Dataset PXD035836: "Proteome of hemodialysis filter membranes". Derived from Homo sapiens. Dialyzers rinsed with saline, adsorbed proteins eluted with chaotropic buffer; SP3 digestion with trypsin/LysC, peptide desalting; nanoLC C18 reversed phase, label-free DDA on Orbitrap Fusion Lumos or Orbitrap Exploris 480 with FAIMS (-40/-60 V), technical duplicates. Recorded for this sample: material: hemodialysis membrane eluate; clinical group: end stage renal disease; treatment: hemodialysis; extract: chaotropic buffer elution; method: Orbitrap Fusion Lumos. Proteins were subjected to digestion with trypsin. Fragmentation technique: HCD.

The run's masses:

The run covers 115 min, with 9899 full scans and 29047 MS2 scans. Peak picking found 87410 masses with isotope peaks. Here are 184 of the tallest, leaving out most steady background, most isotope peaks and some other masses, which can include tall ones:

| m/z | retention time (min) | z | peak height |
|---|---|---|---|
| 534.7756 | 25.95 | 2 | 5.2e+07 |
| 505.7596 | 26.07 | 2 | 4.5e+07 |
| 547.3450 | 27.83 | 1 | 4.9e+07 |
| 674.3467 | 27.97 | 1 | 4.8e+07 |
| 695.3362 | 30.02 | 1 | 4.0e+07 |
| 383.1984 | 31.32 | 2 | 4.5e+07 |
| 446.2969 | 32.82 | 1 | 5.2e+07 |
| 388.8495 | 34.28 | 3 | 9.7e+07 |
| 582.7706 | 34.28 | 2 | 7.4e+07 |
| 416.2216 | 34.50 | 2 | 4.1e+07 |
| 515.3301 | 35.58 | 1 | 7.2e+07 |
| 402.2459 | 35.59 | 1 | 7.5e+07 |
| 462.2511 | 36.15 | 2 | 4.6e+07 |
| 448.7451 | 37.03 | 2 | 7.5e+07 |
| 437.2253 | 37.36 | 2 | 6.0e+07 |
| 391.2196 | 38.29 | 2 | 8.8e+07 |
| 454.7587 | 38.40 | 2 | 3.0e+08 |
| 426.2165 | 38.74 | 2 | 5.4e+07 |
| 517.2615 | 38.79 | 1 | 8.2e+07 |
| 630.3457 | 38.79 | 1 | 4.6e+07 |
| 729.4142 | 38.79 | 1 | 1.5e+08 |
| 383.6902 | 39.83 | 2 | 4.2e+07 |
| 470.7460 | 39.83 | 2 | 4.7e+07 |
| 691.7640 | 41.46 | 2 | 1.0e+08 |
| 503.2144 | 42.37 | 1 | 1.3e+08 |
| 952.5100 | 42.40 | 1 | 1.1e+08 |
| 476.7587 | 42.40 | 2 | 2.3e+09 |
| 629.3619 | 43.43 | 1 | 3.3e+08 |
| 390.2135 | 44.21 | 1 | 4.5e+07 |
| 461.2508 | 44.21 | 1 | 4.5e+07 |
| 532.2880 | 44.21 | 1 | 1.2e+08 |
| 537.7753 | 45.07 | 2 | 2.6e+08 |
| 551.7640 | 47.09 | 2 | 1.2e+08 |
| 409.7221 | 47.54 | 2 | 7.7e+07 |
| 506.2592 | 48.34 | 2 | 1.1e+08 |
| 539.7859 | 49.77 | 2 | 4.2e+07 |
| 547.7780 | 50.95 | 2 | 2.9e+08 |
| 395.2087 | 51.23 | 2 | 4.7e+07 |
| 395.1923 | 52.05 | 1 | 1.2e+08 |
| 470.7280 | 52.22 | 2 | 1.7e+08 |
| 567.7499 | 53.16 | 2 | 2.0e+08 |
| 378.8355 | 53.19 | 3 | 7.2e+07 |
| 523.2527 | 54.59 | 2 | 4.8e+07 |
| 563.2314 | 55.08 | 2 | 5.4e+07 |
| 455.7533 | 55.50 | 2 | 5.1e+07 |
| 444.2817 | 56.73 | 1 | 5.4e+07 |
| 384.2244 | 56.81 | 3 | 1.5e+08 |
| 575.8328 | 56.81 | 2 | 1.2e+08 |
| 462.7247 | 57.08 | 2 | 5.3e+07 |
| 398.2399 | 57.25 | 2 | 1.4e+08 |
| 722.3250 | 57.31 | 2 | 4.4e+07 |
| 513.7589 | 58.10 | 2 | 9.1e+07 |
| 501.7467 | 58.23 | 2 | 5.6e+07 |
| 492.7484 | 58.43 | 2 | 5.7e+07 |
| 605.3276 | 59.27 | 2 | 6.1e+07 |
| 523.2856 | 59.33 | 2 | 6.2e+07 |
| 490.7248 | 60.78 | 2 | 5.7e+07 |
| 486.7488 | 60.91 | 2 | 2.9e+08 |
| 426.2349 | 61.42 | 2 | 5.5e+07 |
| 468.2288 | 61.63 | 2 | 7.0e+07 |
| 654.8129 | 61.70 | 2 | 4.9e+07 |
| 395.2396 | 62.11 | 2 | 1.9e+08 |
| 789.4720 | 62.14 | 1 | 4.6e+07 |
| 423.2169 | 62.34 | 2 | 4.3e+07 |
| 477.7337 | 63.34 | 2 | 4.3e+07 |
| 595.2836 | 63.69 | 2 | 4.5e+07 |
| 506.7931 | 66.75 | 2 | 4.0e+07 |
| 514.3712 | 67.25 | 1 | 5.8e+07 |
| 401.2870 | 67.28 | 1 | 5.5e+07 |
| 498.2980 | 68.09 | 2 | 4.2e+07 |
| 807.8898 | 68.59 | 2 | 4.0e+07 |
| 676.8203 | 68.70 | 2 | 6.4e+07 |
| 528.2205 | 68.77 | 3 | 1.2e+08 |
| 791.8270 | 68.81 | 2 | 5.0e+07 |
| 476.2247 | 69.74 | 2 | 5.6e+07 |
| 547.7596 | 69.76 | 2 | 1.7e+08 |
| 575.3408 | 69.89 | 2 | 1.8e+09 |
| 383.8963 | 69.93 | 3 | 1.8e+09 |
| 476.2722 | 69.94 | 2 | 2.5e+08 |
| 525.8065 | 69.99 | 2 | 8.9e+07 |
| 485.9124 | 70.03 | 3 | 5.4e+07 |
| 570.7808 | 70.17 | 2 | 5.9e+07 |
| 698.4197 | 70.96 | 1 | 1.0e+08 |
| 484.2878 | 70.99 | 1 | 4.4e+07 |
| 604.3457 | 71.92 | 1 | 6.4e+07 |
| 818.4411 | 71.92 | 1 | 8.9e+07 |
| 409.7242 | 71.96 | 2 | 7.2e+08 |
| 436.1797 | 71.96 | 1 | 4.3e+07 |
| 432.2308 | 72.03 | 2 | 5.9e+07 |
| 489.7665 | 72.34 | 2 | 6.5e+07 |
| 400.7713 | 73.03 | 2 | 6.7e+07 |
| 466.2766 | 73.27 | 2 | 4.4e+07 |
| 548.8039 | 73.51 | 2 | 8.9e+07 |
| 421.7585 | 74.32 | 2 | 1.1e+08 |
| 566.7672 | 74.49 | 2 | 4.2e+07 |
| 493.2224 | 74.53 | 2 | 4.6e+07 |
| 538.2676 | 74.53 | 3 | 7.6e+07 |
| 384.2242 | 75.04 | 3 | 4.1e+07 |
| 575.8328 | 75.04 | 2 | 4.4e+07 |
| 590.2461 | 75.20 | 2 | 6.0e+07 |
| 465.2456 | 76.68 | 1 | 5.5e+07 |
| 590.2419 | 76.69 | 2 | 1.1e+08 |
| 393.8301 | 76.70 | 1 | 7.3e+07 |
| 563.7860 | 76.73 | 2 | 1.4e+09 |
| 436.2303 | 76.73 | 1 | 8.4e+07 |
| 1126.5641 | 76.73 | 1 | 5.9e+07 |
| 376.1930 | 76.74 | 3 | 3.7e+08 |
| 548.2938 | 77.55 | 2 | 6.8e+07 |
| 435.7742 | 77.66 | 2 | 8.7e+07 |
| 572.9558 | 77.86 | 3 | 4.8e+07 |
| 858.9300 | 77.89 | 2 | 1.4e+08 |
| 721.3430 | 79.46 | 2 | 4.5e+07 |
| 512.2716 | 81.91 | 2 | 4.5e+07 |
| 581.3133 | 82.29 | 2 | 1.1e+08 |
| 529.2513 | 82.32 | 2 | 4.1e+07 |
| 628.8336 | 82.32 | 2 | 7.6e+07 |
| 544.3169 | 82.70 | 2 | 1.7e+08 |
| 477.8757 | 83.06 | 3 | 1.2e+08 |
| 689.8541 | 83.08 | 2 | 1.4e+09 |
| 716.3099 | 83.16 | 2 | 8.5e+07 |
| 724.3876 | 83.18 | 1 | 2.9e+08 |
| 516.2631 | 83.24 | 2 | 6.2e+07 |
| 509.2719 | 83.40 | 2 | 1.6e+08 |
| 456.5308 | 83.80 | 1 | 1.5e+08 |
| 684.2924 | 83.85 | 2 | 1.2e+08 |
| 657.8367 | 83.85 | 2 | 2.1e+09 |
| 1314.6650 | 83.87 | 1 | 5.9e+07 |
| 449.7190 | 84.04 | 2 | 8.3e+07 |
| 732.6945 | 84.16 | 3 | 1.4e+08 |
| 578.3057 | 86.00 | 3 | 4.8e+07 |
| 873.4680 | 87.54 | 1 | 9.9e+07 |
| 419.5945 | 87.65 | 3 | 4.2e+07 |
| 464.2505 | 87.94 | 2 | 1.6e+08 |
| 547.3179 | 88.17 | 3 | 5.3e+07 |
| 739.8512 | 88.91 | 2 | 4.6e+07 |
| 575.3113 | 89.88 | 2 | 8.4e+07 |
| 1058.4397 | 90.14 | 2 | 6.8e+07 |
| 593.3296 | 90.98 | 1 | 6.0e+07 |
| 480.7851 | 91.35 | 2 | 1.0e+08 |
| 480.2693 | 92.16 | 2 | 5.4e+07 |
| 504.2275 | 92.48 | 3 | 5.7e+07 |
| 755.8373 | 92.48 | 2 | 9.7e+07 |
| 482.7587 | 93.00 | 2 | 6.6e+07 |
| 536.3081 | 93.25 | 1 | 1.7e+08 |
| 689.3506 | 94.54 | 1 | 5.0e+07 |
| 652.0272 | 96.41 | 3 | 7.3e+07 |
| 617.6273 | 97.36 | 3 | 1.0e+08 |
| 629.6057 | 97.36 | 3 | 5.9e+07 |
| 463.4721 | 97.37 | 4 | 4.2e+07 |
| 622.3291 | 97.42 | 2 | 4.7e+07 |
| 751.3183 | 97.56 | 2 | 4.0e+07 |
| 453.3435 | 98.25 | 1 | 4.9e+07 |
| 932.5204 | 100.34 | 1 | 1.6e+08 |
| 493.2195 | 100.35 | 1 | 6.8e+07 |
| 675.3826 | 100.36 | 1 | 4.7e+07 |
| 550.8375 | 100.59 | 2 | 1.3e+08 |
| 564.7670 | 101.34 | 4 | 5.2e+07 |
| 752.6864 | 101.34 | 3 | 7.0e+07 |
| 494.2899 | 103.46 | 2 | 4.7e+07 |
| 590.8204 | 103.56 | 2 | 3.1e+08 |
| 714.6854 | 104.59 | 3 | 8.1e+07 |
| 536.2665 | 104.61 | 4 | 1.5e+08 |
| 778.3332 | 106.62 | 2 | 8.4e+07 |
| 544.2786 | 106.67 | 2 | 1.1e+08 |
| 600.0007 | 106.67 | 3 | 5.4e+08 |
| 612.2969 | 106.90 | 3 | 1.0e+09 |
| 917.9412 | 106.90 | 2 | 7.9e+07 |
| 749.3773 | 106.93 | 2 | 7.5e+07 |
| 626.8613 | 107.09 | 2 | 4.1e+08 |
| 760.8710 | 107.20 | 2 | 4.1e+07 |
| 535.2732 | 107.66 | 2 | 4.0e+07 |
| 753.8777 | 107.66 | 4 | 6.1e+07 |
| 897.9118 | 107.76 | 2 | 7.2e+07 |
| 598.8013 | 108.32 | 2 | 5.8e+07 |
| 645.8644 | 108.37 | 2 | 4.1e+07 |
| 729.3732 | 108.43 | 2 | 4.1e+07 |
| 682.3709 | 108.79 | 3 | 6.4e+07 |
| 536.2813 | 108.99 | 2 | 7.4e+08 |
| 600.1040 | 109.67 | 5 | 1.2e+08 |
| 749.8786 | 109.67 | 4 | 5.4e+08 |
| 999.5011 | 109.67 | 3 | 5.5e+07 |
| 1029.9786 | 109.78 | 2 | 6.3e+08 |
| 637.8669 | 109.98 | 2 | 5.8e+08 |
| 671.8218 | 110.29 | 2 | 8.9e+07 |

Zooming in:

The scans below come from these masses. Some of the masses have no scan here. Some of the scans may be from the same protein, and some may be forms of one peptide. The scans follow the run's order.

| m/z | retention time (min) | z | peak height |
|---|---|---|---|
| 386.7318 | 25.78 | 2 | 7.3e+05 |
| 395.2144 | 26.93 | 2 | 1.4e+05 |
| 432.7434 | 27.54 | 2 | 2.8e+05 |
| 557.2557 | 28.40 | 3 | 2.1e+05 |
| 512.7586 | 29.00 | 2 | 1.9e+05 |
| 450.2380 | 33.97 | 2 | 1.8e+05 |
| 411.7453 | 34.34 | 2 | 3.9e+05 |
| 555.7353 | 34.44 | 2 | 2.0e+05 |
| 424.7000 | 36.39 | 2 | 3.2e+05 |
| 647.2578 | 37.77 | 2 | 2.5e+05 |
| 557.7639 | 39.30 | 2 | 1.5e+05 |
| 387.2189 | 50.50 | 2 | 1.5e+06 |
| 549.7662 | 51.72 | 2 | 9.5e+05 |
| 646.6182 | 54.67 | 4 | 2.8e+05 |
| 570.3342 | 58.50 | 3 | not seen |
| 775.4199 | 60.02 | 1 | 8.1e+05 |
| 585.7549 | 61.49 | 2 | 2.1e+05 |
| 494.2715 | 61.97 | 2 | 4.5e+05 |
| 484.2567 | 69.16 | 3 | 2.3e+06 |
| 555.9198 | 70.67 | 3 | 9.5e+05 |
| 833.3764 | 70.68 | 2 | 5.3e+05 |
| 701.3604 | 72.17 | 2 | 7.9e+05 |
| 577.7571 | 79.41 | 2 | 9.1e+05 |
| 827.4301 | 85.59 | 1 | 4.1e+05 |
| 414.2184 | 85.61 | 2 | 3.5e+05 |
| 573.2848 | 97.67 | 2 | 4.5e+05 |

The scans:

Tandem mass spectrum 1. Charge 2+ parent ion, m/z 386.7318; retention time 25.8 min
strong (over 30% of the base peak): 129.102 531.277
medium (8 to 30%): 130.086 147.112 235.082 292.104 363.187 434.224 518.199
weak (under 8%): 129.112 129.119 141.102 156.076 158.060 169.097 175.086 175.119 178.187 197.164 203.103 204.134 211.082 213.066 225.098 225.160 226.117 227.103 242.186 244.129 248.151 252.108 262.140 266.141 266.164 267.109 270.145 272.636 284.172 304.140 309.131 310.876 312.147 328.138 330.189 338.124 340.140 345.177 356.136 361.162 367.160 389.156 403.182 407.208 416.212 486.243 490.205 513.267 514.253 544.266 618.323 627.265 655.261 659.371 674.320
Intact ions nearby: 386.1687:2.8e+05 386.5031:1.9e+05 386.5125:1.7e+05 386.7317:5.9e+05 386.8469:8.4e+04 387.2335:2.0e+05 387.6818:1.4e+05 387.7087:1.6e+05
Proposed peptides:
1. LKPATDK	99%
From: Calpastatin (CAST, P20810)
Annotation:
* 129.102 = y1-H2O
* 130.086 = y1-NH3
* 147.112 = y1
* 225.160 = b2-NH3
* 242.186 = b2
* 244.129 = y2-H2O
* 262.140 = y2
* 266.141 = y5++
* 270.145 = int(PAT)
* 330.189 = y6++
* 345.177 = y3-H2O
* 363.187 = y3
* 416.212 = y4-H2O
* 434.224 = y4
* 513.267 = y5-H2O
* 514.253 = y5-NH3
* 531.277 = y5
* 659.371 = y6

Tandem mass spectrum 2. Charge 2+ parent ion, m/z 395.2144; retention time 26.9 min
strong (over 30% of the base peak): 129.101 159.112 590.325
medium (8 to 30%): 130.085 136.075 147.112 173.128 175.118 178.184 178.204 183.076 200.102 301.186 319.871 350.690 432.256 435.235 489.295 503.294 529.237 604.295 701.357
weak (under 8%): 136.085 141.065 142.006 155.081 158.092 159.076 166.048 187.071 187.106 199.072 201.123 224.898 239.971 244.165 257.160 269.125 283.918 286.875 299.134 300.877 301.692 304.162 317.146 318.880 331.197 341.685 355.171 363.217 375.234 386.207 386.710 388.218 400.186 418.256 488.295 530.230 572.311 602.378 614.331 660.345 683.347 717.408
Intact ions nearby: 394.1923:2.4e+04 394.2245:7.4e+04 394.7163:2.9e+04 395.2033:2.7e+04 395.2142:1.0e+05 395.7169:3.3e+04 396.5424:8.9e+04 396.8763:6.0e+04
Proposed peptides:
1. AQSAGTVR	99%
From: Calpastatin (CAST, P20810)
Annotation:
* 141.065 = int(SA-H2O)
* 158.092 = y1-NH3
* 159.076 = int(SA)
* 173.128 = int(TV-CO)
* 175.118 = y1
* 183.076 = b2-NH3
* 200.102 = b2
* 201.123 = int(TV)
* 257.160 = y2-NH3
* 269.125 = b3-H2O
* 317.146 = int(SAGT)
* 350.690 = y7-H2O++
* 375.234 = y3
* 386.207 = prec-H2O++
* 432.256 = y4
* 503.294 = y5
* 572.311 = y6-H2O
* 590.325 = y6
* 701.357 = y7-NH3

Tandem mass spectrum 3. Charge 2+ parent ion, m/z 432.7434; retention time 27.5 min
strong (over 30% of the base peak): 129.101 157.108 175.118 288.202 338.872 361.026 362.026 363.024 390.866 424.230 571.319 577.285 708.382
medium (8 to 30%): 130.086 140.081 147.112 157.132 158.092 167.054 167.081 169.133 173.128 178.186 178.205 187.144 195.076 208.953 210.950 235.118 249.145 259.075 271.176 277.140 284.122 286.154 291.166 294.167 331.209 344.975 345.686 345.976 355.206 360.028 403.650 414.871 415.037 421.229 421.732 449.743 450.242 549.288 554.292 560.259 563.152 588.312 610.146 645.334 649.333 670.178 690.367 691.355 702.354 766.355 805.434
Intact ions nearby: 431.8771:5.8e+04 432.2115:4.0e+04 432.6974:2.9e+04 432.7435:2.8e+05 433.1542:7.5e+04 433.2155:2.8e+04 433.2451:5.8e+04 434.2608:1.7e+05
Proposed peptides:
1. RHPGELR	90%
From: C4b-binding protein alpha chain (C4BPA, P04003)
Annotation:
* 157.108 = y1-H2O
* 158.092 = y1-NH3
* 175.118 = y1
* 271.176 = y2-NH3
* 277.140 = b2-NH3
* 284.122 = int(PGE)
* 288.202 = y2
* 294.167 = b2
* 345.686 = b6++
* 424.230 = prec-NH3++
* 549.288 = a5
* 554.292 = y5-NH3
* 560.259 = b5-NH3
* 571.319 = y5
* 577.285 = b5
* 690.367 = b6
* 691.355 = y6-NH3
* 708.382 = y6

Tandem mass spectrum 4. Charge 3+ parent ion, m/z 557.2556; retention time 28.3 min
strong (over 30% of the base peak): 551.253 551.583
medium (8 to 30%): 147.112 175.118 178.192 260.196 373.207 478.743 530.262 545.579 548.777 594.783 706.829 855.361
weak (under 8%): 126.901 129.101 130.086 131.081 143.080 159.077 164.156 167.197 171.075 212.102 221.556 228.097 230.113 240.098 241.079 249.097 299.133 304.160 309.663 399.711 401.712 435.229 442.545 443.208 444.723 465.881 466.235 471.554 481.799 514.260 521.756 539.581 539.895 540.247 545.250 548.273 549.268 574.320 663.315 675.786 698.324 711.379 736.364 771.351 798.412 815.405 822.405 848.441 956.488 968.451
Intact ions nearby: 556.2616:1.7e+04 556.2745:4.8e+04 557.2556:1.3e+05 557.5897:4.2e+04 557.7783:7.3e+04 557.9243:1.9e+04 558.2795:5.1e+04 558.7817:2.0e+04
Proposed peptides:
1. QESHEQEVNREER	99%
From: Apolipoprotein B receptor (APOBR, Q0VD83)
Annotation:
* 175.118 = y1
* 230.113 = a2
* 240.098 = b2-H2O
* 241.079 = b2-NH3
* 304.160 = y2
* 401.712 = y6++
* 442.545 = y10+++
* 466.235 = y7++
* 471.554 = y11+++
* 530.262 = y8++
* 551.253 = prec-H2O+++
* 551.583 = prec-NH3+++
* 594.783 = y9++
* 663.315 = y10++
* 706.829 = y11++
* 771.351 = y12++

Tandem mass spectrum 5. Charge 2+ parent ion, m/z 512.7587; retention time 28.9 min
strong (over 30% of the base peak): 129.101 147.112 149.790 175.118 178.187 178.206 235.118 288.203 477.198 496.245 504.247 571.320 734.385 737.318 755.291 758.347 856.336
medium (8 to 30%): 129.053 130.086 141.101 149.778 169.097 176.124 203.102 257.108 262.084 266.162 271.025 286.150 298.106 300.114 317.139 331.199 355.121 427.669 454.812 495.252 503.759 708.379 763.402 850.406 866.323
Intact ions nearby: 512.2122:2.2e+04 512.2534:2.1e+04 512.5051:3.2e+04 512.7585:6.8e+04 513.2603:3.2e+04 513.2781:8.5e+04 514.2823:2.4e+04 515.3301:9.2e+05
Against scan 3, the neutral mass is about 160.03 Da heavier. Shared peaks include that scan's y1, y2, y5 and y6. Shifted by that mass: scan 3's b5 to 737.318 (b6 here), b6 to 850.406 (b7 here).
Proposed peptides:
1. C[Carbamidomethyl]RHPGELR	90%
From: C4b-binding protein alpha chain (C4BPA, P04003)
Annotation:
* 175.118 = y1
* 288.203 = y2
* 300.114 = b2-NH3
* 317.139 = b2
* 504.247 = prec-NH3++
* 571.320 = y5
* 708.379 = y6
* 737.318 = b6
* 850.406 = b7

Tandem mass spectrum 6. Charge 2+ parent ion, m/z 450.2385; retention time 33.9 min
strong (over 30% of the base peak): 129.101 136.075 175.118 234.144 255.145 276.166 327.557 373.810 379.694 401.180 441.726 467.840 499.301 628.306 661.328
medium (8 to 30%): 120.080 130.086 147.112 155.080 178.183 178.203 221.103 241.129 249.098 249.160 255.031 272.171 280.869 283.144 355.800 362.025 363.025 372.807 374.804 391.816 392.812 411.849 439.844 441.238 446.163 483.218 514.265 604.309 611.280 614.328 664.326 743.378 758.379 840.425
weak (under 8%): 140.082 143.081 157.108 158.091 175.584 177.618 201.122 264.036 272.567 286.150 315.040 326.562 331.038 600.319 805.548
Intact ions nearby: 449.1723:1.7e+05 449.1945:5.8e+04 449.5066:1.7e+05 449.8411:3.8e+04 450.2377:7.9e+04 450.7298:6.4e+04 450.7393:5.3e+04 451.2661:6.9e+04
Proposed peptides:
1. KEGAAGNPR	35%
From: Adaptin ear-binding coat-associated protein 2 (NECAP2, Q9NVZ3), if the peptide is right
Annotation:
* 157.108 = y1-H2O
* 158.091 = y1-NH3
* 175.118 = y1
* 255.145 = y2-NH3
* 272.171 = y2
* 441.238 = prec-H2O++
* 441.726 = prec-NH3++
* 514.265 = b6
* 611.280 = b7-NH3
* 628.306 = b7

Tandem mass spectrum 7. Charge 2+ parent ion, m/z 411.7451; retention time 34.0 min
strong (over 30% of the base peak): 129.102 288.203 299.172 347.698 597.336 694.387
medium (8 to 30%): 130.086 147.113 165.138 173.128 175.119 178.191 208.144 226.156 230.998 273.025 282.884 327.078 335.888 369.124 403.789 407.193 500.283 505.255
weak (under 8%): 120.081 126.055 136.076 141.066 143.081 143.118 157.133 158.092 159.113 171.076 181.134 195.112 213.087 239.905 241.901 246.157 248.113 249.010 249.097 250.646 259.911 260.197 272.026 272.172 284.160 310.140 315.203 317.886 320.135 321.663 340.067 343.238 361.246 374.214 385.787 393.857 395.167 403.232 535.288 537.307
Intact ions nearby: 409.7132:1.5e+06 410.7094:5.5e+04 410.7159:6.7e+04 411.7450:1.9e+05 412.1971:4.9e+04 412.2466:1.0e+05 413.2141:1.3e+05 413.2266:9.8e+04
Proposed peptides:
1. KPPPDIR	99%
From: C4b-binding protein alpha chain (C4BPA, P04003)
Annotation:
* 158.092 = y1-NH3
* 175.119 = y1
* 195.112 = int(PP)
* 208.144 = b2-H2O
* 213.087 = int(PD)
* 226.156 = b2
* 250.646 = y4++
* 288.203 = y2
* 299.172 = y5++
* 310.140 = int(PPD)
* 347.698 = y6++
* 403.232 = y3
* 407.193 = int(PPPD)
* 500.283 = y4
* 535.288 = b5
* 597.336 = y5
* 694.387 = y6

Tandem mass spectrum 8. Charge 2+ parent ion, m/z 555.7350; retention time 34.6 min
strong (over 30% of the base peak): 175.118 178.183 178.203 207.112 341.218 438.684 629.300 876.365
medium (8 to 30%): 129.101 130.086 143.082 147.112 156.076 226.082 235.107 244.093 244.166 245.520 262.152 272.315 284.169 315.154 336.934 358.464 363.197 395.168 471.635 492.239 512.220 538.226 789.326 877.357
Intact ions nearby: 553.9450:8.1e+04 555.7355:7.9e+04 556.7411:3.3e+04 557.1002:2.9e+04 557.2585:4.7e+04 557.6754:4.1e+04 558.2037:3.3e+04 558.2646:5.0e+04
Proposed peptides:
1. SFSC[Carbamidomethyl]HETSR	99%
From: C4b-binding protein alpha chain (C4BPA, P04003)
Annotation:
* 175.118 = y1
* 207.112 = a2
* 235.107 = b2
* 262.152 = y2
* 315.154 = y5++
* 363.197 = y3
* 395.168 = y6++
* 438.684 = y7++
* 492.239 = y4
* 512.220 = y8++
* 629.300 = y5
* 789.326 = y6
* 876.365 = y7

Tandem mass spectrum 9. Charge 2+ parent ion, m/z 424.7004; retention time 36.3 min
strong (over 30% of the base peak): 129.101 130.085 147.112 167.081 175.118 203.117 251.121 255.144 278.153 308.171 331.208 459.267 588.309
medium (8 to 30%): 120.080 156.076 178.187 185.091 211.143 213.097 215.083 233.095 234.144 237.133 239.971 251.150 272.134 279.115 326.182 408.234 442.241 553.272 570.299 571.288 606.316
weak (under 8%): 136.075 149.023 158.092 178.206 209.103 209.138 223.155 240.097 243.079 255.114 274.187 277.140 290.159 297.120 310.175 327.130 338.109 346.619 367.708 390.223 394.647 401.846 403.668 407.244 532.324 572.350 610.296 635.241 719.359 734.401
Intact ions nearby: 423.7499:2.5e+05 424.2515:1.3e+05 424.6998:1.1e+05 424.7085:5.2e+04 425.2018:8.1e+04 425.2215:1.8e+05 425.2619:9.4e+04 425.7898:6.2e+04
Proposed peptides:
1. EMEQGVR	99%
From: Apolipoprotein B receptor (APOBR, Q0VD83)
Annotation:
* 158.092 = y1-NH3
* 175.118 = y1
* 233.095 = a2
* 243.079 = b2-H2O
* 274.187 = y2
* 331.208 = y3
* 442.241 = y4-NH3
* 459.267 = y4
* 570.299 = y5-H2O
* 571.288 = y5-NH3
* 588.309 = y5

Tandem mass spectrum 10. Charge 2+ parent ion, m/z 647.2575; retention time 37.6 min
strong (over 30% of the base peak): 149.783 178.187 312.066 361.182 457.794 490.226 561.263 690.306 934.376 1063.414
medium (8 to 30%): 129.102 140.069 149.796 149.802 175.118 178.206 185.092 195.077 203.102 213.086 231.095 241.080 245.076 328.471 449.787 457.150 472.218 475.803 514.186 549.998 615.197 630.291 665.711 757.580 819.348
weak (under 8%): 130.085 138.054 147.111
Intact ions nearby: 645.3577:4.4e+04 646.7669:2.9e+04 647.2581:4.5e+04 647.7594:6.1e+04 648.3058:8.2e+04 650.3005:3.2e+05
Proposed peptides:
1. ETEDEEAEADR	99%
From: Apolipoprotein B receptor (APOBR, Q0VD83)
Annotation:
* 175.118 = y1
* 203.102 = a2
* 213.086 = b2-H2O
* 231.095 = b2
* 245.076 = int(ED)
* 361.182 = y3
* 472.218 = y4-H2O
* 490.226 = y4
* 561.263 = y5
* 690.306 = y6
* 819.348 = y7
* 934.376 = y8
* 1063.414 = y9

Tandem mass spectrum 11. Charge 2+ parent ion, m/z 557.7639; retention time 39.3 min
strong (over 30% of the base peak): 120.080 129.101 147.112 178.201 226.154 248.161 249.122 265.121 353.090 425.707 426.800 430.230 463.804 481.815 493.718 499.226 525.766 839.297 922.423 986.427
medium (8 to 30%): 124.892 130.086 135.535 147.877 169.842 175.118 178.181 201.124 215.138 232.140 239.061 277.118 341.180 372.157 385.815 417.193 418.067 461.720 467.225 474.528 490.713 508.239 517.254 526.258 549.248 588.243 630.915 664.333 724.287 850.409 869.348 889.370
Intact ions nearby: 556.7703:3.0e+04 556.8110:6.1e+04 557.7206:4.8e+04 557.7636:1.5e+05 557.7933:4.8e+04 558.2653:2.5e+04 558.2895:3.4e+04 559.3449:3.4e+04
Proposed peptides:
1. KPDVSHGEM[Oxidation]V	99%
From: C4b-binding protein alpha chain (C4BPA, P04003)
Annotation:
* 201.124 = y2-CH4SO
* 226.154 = b2
* 265.121 = y2
* 341.180 = b3
* 417.193 = b8-NH3++
* 425.707 = b8++
* 490.713 = b9-NH3++
* 493.718 = y9++
* 499.226 = b9++
* 525.766 = prec-CH4SO++
* 549.248 = prec-NH3++
* 588.243 = y5
* 664.333 = b6
* 850.409 = b8
* 889.370 = y8
* 922.423 = y9-CH4SO
* 986.427 = y9

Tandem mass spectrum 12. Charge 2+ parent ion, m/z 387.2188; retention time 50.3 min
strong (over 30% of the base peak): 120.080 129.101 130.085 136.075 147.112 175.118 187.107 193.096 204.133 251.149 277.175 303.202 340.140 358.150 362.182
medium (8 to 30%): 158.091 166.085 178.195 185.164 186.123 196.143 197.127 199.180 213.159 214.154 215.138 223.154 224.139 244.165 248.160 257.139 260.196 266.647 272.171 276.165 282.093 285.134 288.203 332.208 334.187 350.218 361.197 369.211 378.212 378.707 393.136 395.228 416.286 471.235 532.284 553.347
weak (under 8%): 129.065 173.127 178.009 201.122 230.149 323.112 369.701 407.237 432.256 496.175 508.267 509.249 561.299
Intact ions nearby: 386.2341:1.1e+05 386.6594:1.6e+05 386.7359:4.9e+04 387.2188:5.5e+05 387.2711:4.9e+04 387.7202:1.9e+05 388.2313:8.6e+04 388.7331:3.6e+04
Proposed peptides:
1. GYHLVGK	99%
From: C4b-binding protein beta chain (C4BPB, P20851)
Annotation:
* 129.101 = y1-H2O
* 130.085 = y1-NH3
* 136.075 = imm Y
* 147.112 = y1
* 185.164 = int(LV-CO)
* 186.123 = y2-H2O
* 187.107 = y2-NH3
* 193.096 = a2
* 204.133 = y2
* 213.159 = int(LV)
* 223.154 = int(HL-CO)
* 251.149 = int(HL)
* 277.175 = y5++
* 303.202 = y3
* 340.140 = b3-H2O
* 350.218 = int(HLV)
* 358.150 = b3
* 378.212 = prec-H2O++
* 378.707 = prec-NH3++
* 407.237 = int(HLVG)
* 416.286 = y4
* 471.235 = b4
* 553.347 = y5

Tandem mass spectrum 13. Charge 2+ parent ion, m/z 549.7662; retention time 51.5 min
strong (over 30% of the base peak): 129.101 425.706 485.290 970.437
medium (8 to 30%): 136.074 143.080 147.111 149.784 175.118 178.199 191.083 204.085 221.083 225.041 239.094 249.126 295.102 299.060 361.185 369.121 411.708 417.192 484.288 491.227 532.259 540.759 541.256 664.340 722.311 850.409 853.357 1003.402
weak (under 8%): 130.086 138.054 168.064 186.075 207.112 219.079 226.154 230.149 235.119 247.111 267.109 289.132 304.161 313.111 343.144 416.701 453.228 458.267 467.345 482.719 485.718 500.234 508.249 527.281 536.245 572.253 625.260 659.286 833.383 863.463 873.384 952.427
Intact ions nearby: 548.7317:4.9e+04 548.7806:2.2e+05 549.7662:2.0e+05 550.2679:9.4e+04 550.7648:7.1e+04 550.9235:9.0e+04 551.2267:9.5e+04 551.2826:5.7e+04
Relative to scan 11, this peptide measures about 16.00 Da lighter. Recurring here: scan 11's b2, b6, b8 and b8++. Moved by the same mass, divided by the ion's charge: that scan's b9++ to 491.227, y2 to 249.126, y5 to 572.253, y8 to 873.384, y9 to 970.437.
Proposed peptides:
1. KPDVSHGEMV	99%
From: C4b-binding protein alpha chain (C4BPA, P04003)
Annotation:
* 226.154 = b2
* 249.126 = y2
* 361.185 = b7++
* 416.701 = b8-H2O++
* 417.192 = b8-NH3++
* 425.706 = b8++
* 482.719 = b9-NH3++
* 485.718 = y9++
* 491.227 = b9++
* 527.281 = b5
* 536.245 = int(PDVSH)
* 540.759 = prec-H2O++
* 541.256 = prec-NH3++
* 572.253 = y5
* 659.286 = y6
* 664.340 = b6
* 833.383 = b8-NH3
* 850.409 = b8
* 873.384 = y8
* 952.427 = y9-H2O
* 970.437 = y9

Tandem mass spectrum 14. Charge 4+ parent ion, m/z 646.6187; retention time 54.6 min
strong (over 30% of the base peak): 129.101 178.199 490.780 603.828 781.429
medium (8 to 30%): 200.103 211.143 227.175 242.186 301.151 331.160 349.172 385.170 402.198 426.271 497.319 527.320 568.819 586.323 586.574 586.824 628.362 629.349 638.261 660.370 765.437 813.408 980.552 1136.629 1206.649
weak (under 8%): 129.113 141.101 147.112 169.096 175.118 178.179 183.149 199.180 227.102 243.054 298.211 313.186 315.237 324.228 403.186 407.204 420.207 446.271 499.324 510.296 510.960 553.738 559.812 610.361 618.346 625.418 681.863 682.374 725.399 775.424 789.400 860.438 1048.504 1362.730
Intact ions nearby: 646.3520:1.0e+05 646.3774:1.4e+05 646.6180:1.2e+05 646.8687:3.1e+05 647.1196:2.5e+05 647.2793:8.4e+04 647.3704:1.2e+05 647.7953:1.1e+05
Proposed peptides:
1. LKPATDKDGKPLLPEPEEKPKPR	90%
From: Calpastatin (CAST, P20810)
Annotation:
* 129.113 = imm R
* 175.118 = y1
* 242.186 = b2
* 301.151 = int(KDG)
* 324.228 = int(PLL)
* 385.170 = int(PATD)
* 490.780 = y8++
* 497.319 = y4
* 586.323 = y21++++
* 586.574 = y21++++ iso1
* 586.824 = y21++++ iso2
* 603.828 = y10++
* 618.346 = y22++++
* 625.418 = y5
* 660.370 = y11++
* 725.399 = y19+++
* 765.437 = y13++
* 781.429 = y21+++
* 980.552 = y8
* 1206.649 = y10

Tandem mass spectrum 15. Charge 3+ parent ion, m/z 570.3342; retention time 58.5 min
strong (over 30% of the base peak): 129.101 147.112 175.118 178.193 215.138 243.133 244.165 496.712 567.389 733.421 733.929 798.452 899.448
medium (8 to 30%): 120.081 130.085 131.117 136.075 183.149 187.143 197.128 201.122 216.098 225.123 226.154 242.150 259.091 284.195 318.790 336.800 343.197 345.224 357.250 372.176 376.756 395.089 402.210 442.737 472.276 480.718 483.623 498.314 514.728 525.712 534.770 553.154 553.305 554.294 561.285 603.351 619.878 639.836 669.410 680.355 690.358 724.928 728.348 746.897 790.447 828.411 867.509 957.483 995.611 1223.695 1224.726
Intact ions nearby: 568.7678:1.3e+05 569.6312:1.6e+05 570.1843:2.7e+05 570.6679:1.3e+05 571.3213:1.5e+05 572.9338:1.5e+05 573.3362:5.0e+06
Proposed peptides:
1. LEEVKDKDGKPLLPK	99%
From: Calpastatin (CAST, P20810)
Annotation:
* 129.101 = y1-H2O
* 130.085 = y1-NH3
* 147.112 = y1
* 215.138 = a2
* 225.123 = b2-H2O
* 226.154 = y2-H2O
* 243.133 = b2
* 244.165 = y2
* 259.091 = int(EE)
* 284.195 = y5++
* 343.197 = int(VKD)
* 357.250 = y3
* 372.176 = b3
* 376.756 = y7++
* 498.314 = y9++
* 567.389 = y5
* 619.878 = y11++
* 669.410 = y12++
* 724.928 = y13-H2O++
* 733.421 = b13++
* 733.929 = y13++
* 798.452 = y14++
* 957.483 = b8
* 995.611 = y9

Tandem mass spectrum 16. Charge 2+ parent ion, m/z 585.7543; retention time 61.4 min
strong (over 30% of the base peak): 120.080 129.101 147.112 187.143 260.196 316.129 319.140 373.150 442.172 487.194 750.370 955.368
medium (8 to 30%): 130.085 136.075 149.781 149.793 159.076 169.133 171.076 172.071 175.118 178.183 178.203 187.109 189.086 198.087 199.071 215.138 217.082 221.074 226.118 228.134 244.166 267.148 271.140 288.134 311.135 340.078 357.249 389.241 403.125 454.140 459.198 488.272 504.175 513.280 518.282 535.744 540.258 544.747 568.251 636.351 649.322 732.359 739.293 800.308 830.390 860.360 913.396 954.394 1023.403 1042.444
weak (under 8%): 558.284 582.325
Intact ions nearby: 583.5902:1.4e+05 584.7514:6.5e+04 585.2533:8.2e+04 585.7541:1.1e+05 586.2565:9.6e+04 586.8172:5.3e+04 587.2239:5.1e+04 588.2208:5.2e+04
Proposed peptides:
1. ESGM[Oxidation]TMEELK	99%
From: C4b-binding protein beta chain (C4BPB, P20851)
Annotation:
* 129.101 = y1-H2O
* 130.085 = y1-NH3
* 147.112 = y1
* 189.086 = a2
* 199.071 = b2-H2O
* 217.082 = b2
* 260.196 = y2
* 389.241 = y3
* 403.125 = b4-H2O
* 504.175 = b5-H2O
* 518.282 = y4
* 649.322 = y5
* 732.359 = y6-H2O
* 750.370 = y6

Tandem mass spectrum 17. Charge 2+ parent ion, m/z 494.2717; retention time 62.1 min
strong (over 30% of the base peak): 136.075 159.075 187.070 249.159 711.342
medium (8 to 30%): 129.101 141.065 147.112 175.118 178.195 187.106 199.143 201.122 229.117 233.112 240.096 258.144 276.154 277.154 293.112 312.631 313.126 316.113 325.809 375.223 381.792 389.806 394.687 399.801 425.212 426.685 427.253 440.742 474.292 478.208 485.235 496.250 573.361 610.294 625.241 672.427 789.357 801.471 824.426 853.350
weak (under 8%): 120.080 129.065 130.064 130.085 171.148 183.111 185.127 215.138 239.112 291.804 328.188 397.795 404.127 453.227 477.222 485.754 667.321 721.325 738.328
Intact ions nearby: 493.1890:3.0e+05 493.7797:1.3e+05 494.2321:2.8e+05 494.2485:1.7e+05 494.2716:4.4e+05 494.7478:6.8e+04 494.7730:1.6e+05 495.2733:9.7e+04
Proposed peptides:
1. GEEVVVVEK	99%
From: Apolipoprotein B receptor (APOBR, Q0VD83)
Annotation:
* 129.101 = y1-H2O
* 130.085 = y1-NH3
* 147.112 = y1
* 159.075 = a2
* 187.070 = b2
* 258.144 = y2-H2O
* 276.154 = y2
* 316.113 = b3
* 328.188 = int(EVV)
* 375.223 = y3
* 427.253 = int(EVVV)
* 474.292 = y4
* 485.754 = prec-NH3++
* 573.361 = y5
* 672.427 = y6
* 801.471 = y7

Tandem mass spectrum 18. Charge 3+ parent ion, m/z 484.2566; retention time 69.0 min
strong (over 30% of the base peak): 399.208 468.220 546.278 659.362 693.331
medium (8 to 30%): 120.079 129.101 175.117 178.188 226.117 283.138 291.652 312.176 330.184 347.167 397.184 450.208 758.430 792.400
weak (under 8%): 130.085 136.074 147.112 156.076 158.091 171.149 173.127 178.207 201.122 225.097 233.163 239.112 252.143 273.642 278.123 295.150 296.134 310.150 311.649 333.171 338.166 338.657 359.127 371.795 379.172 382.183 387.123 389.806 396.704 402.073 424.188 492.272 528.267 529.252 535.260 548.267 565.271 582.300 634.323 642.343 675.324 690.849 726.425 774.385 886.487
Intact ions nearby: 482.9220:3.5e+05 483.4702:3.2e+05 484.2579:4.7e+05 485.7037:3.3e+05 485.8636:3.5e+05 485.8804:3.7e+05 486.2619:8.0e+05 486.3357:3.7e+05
Proposed peptides:
1. ASHTAPQVLFSHR	99%
From: Actin-related protein 2/3 complex subunit 2 (ARPC2, O15144)
Annotation:
* 120.079 = imm F
* 158.091 = y1-NH3
* 175.117 = y1
* 225.097 = int(SH)
* 226.117 = int(PQ)
* 239.112 = int(HT)
* 273.642 = y4++
* 278.123 = b3-H2O
* 283.138 = b6++
* 295.150 = y2-NH3
* 296.134 = b3
* 310.150 = int(HTA)
* 312.176 = y2
* 330.184 = y5++
* 338.166 = b7-H2O++
* 338.657 = b7-NH3++
* 347.167 = b7++
* 379.172 = b4-H2O
* 382.183 = y3-NH3
* 396.704 = b8++
* 397.184 = b4
* 399.208 = y3
* 450.208 = b5-H2O
* 468.220 = b5
* 492.272 = y8++
* 528.267 = y4-H2O
* 529.252 = y4-NH3
* 546.278 = y4
* 565.271 = b6
* 659.362 = y5
* 675.324 = b7-H2O
* 693.331 = b7
* 758.430 = y6
* 774.385 = b8-H2O
* 792.400 = b8
* 886.487 = y7

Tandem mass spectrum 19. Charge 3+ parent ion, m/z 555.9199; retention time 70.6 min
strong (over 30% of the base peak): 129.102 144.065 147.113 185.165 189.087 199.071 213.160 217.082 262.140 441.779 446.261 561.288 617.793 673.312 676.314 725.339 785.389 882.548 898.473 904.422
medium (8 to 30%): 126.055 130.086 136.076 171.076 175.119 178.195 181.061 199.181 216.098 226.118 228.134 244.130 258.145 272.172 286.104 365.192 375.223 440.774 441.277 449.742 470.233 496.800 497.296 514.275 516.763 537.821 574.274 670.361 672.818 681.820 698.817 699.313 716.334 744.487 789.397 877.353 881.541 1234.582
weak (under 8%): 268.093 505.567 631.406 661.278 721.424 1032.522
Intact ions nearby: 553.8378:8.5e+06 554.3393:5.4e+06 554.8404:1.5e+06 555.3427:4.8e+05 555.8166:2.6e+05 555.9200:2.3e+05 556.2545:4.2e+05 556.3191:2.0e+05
Proposed peptides:
1. DTSQSDKDLDDALDK	99%
From: Calpastatin (CAST, P20810)
Annotation:
* 129.102 = y1-H2O
* 130.086 = y1-NH3
* 147.113 = y1
* 189.087 = a2
* 199.071 = b2-H2O
* 216.098 = int(SQ)
* 217.082 = b2
* 244.130 = y2-H2O
* 262.140 = y2
* 286.104 = b3-H2O
* 375.223 = y3
* 446.261 = y4
* 516.763 = y9++
* 561.288 = y5
* 574.274 = y10++
* 617.793 = y11++
* 672.818 = y12-H2O++
* 673.312 = y12-NH3++
* 676.314 = y6
* 681.820 = y12++
* 716.334 = y13-H2O++
* 725.339 = y13++
* 789.397 = y7
* 877.353 = b8
* 904.422 = y8
* 1032.522 = y9
* 1234.582 = y11

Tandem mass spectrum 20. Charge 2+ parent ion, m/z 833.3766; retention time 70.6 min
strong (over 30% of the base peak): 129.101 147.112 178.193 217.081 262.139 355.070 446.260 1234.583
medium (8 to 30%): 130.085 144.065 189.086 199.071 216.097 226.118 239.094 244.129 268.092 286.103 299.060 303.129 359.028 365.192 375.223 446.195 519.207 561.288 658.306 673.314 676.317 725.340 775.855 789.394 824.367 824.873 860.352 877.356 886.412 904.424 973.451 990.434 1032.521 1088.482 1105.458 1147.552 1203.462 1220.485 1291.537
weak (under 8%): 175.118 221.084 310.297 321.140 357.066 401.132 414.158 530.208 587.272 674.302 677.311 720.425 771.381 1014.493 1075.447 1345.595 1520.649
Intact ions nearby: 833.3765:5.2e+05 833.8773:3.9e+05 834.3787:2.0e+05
The same neutral mass as scan 19, at another charge and at about the same time. Shared peaks include scan 19's y4, y5, y6, y7, y8, y9, y11 and y13++.
Proposed peptides:
1. DTSQSDKDLDDALDK	99%
From: Calpastatin (CAST, P20810)
Annotation:
* 129.101 = y1-H2O
* 130.085 = y1-NH3
* 147.112 = y1
* 189.086 = a2
* 199.071 = b2-H2O
* 216.097 = int(SQ)
* 217.081 = b2
* 244.129 = y2-H2O
* 262.139 = y2
* 286.103 = b3-H2O
* 303.129 = int(SQS)
* 375.223 = y3
* 414.158 = b4-H2O
* 446.260 = y4
* 519.207 = b5
* 561.288 = y5
* 658.306 = y6-H2O
* 673.314 = y12-NH3++
* 676.317 = y6
* 725.340 = y13++
* 771.381 = y7-H2O
* 775.855 = y14++
* 789.394 = y7
* 824.367 = prec-H2O++
* 824.873 = prec-NH3++
* 877.356 = b8
* 886.412 = y8-H2O
* 904.424 = y8
* 990.434 = b9
* 1014.493 = y9-H2O
* 1032.521 = y9
* 1105.458 = b10
* 1147.552 = y10
* 1203.462 = b11-NH3
* 1220.485 = b11
* 1234.583 = y11
* 1291.537 = b12
* 1345.595 = y12-NH3

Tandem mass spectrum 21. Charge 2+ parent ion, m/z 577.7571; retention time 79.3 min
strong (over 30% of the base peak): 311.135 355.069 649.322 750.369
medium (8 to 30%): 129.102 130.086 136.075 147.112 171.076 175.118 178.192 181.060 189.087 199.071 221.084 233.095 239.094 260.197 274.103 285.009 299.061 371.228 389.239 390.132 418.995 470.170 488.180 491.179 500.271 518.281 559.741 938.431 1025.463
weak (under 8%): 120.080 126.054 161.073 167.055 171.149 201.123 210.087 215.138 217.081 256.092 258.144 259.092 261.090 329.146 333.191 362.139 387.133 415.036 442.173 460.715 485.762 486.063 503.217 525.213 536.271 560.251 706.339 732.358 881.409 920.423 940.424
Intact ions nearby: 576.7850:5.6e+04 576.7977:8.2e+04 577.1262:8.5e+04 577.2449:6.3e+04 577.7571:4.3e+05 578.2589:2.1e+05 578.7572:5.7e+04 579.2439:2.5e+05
Against scan 16, the neutral mass is about 15.99 Da lighter. Recurring here: scan 16's b2, y1, y2, y3, y4, y5 and y6.
Proposed peptides:
1. ESGMTMEELK	99%
From: C4b-binding protein beta chain (C4BPB, P20851)
Annotation:
* 129.102 = y1-H2O
* 130.086 = y1-NH3
* 147.112 = y1
* 189.087 = a2
* 199.071 = b2-H2O
* 217.081 = b2
* 233.095 = int(MT)
* 256.092 = b3-H2O
* 259.092 = int(EE)
* 260.197 = y2
* 261.090 = int(ME)
* 274.103 = b3
* 362.139 = int(TME)
* 371.228 = y3-H2O
* 387.133 = b4-H2O
* 389.239 = y3
* 390.132 = int(MEE)
* 460.715 = y8-H2O++
* 488.180 = b5-H2O
* 491.179 = int(TMEE)
* 500.271 = y4-H2O
* 503.217 = int(MEEL)
* 518.281 = y4
* 649.322 = y5
* 732.358 = y6-H2O
* 750.369 = y6
* 881.409 = y7
* 920.423 = y8-H2O
* 938.431 = y8
* 1025.463 = y9

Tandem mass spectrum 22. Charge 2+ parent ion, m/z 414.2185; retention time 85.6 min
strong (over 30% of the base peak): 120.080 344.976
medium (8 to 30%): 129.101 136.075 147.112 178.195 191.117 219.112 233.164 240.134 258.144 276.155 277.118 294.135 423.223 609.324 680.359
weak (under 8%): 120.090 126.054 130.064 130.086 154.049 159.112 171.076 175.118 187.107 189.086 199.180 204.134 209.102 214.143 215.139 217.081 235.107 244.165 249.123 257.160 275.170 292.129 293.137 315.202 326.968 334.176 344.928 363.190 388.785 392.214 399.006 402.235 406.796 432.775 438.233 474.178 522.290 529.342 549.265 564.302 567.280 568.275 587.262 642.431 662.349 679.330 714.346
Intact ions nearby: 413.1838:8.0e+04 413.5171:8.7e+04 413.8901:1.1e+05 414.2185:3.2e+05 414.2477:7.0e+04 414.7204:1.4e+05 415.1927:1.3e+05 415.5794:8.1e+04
Proposed peptides:
1. FASVFEK	98%
From: Actin-related protein 2/3 complex subunit 2 (ARPC2, O15144)
Annotation:
* 120.080 = imm F
* 129.101 = y1-H2O
* 130.086 = y1-NH3
* 147.112 = y1
* 159.112 = int(SV-CO)
* 187.107 = int(SV)
* 191.117 = a2
* 219.112 = b2
* 249.123 = int(FE-CO)
* 258.144 = y2-H2O
* 276.155 = y2
* 277.118 = int(FE)
* 334.176 = int(SVF)
* 423.223 = y3
* 522.290 = y4
* 609.324 = y5
* 662.349 = y6-H2O
* 680.359 = y6

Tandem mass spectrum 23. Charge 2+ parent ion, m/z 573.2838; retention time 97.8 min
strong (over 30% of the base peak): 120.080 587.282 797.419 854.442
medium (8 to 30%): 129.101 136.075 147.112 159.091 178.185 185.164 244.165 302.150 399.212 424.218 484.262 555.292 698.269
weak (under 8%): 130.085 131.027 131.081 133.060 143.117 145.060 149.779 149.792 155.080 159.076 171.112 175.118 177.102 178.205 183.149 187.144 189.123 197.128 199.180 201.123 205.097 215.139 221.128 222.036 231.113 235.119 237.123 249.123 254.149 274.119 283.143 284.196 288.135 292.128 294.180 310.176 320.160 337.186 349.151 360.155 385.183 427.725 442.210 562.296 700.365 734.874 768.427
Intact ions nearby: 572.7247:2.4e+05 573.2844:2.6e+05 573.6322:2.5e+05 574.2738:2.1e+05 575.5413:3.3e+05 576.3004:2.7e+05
Proposed peptides:
1. SGFGPIYNYK	99%
From: C4b-binding protein alpha chain (C4BPA, P04003)
Annotation:
* 120.080 = imm F
* 129.101 = y1-H2O
* 130.085 = y1-NH3
* 136.075 = imm Y
* 145.060 = b2
* 147.112 = y1
* 155.080 = int(GP)
* 177.102 = int(GF-CO)
* 205.097 = int(GF)
* 274.119 = b3-H2O
* 292.128 = b3
* 302.150 = int(FGP)
* 310.176 = y2
* 349.151 = b4
* 399.212 = y6++
* 424.218 = y3
* 427.725 = y7++
* 587.282 = y4
* 700.365 = y5
* 797.419 = y6
* 854.442 = y7

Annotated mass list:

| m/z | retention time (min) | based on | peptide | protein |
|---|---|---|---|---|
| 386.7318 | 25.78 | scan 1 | LKPATDK | CAST |
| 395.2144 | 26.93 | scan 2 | AQSAGTVR | CAST |
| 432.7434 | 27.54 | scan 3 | RHPGELR | C4BPA |
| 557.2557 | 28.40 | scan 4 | QESHEQEVNREER | APOBR |
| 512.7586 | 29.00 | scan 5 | C[Carbamidomethyl]RHPGELR | C4BPA |
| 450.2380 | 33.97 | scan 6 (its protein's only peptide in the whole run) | KEGAAGNPR (only a guess) | NECAP2, if the peptide is right (rests on one peptide) |
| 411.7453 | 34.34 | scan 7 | KPPPDIR | C4BPA |
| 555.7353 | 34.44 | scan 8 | SFSC[Carbamidomethyl]HETSR | C4BPA |
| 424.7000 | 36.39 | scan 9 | EMEQGVR | APOBR |
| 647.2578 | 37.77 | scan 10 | ETEDEEAEADR | APOBR |
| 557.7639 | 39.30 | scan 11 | KPDVSHGEM[Oxidation]V | C4BPA |
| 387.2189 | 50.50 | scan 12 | GYHLVGK | C4BPB |
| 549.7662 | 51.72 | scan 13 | KPDVSHGEMV | C4BPA |
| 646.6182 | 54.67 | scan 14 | LKPATDKDGKPLLPEPEEKPKPR | CAST |
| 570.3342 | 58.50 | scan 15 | LEEVKDKDGKPLLPK | CAST |
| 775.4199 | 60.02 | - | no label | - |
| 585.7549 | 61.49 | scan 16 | ESGM[Oxidation]TMEELK | C4BPB |
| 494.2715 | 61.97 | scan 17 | GEEVVVVEK | APOBR |
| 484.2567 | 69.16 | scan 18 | ASHTAPQVLFSHR | ARPC2 |
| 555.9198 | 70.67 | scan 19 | DTSQSDKDLDDALDK | CAST |
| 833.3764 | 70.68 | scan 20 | DTSQSDKDLDDALDK | CAST |
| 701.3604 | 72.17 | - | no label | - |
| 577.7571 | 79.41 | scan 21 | ESGMTMEELK | C4BPB |
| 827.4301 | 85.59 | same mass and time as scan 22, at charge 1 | FASVFEK | ARPC2 |
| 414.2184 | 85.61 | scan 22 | FASVFEK | ARPC2 |
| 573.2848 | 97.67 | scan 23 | SGFGPIYNYK | C4BPA |

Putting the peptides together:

- Scans 1, 2, 14, 15, 19 and 20: 5 peptides of Calpastatin (CAST, P20810). These scans cover residues 262-269, 341-363, 483-497 and 559-573 of its 708 residues.
- Scans 3, 5, 7, 8, 11, 13 and 23: 6 peptides of C4b-binding protein alpha chain (C4BPA, P04003). These scans cover residues 113-120, 176-182, 241-260 and 396-404 of its 597 residues.
- Scans 4, 9, 10 and 17: 4 peptides of Apolipoprotein B receptor (APOBR, Q0VD83). These scans cover residues 160-172, 223-229, 247-255 and 724-734 of its 1097 residues.
- Scans 12, 16 and 21: 2 peptides of C4b-binding protein beta chain (C4BPB, P20851). These scans cover residues 52-58 and 228-237 of its 252 residues.
- Scans 18 and 22: 2 peptides of Actin-related protein 2/3 complex subunit 2 (ARPC2, O15144). These scans cover residues 121-127 and 191-203 of its 300 residues.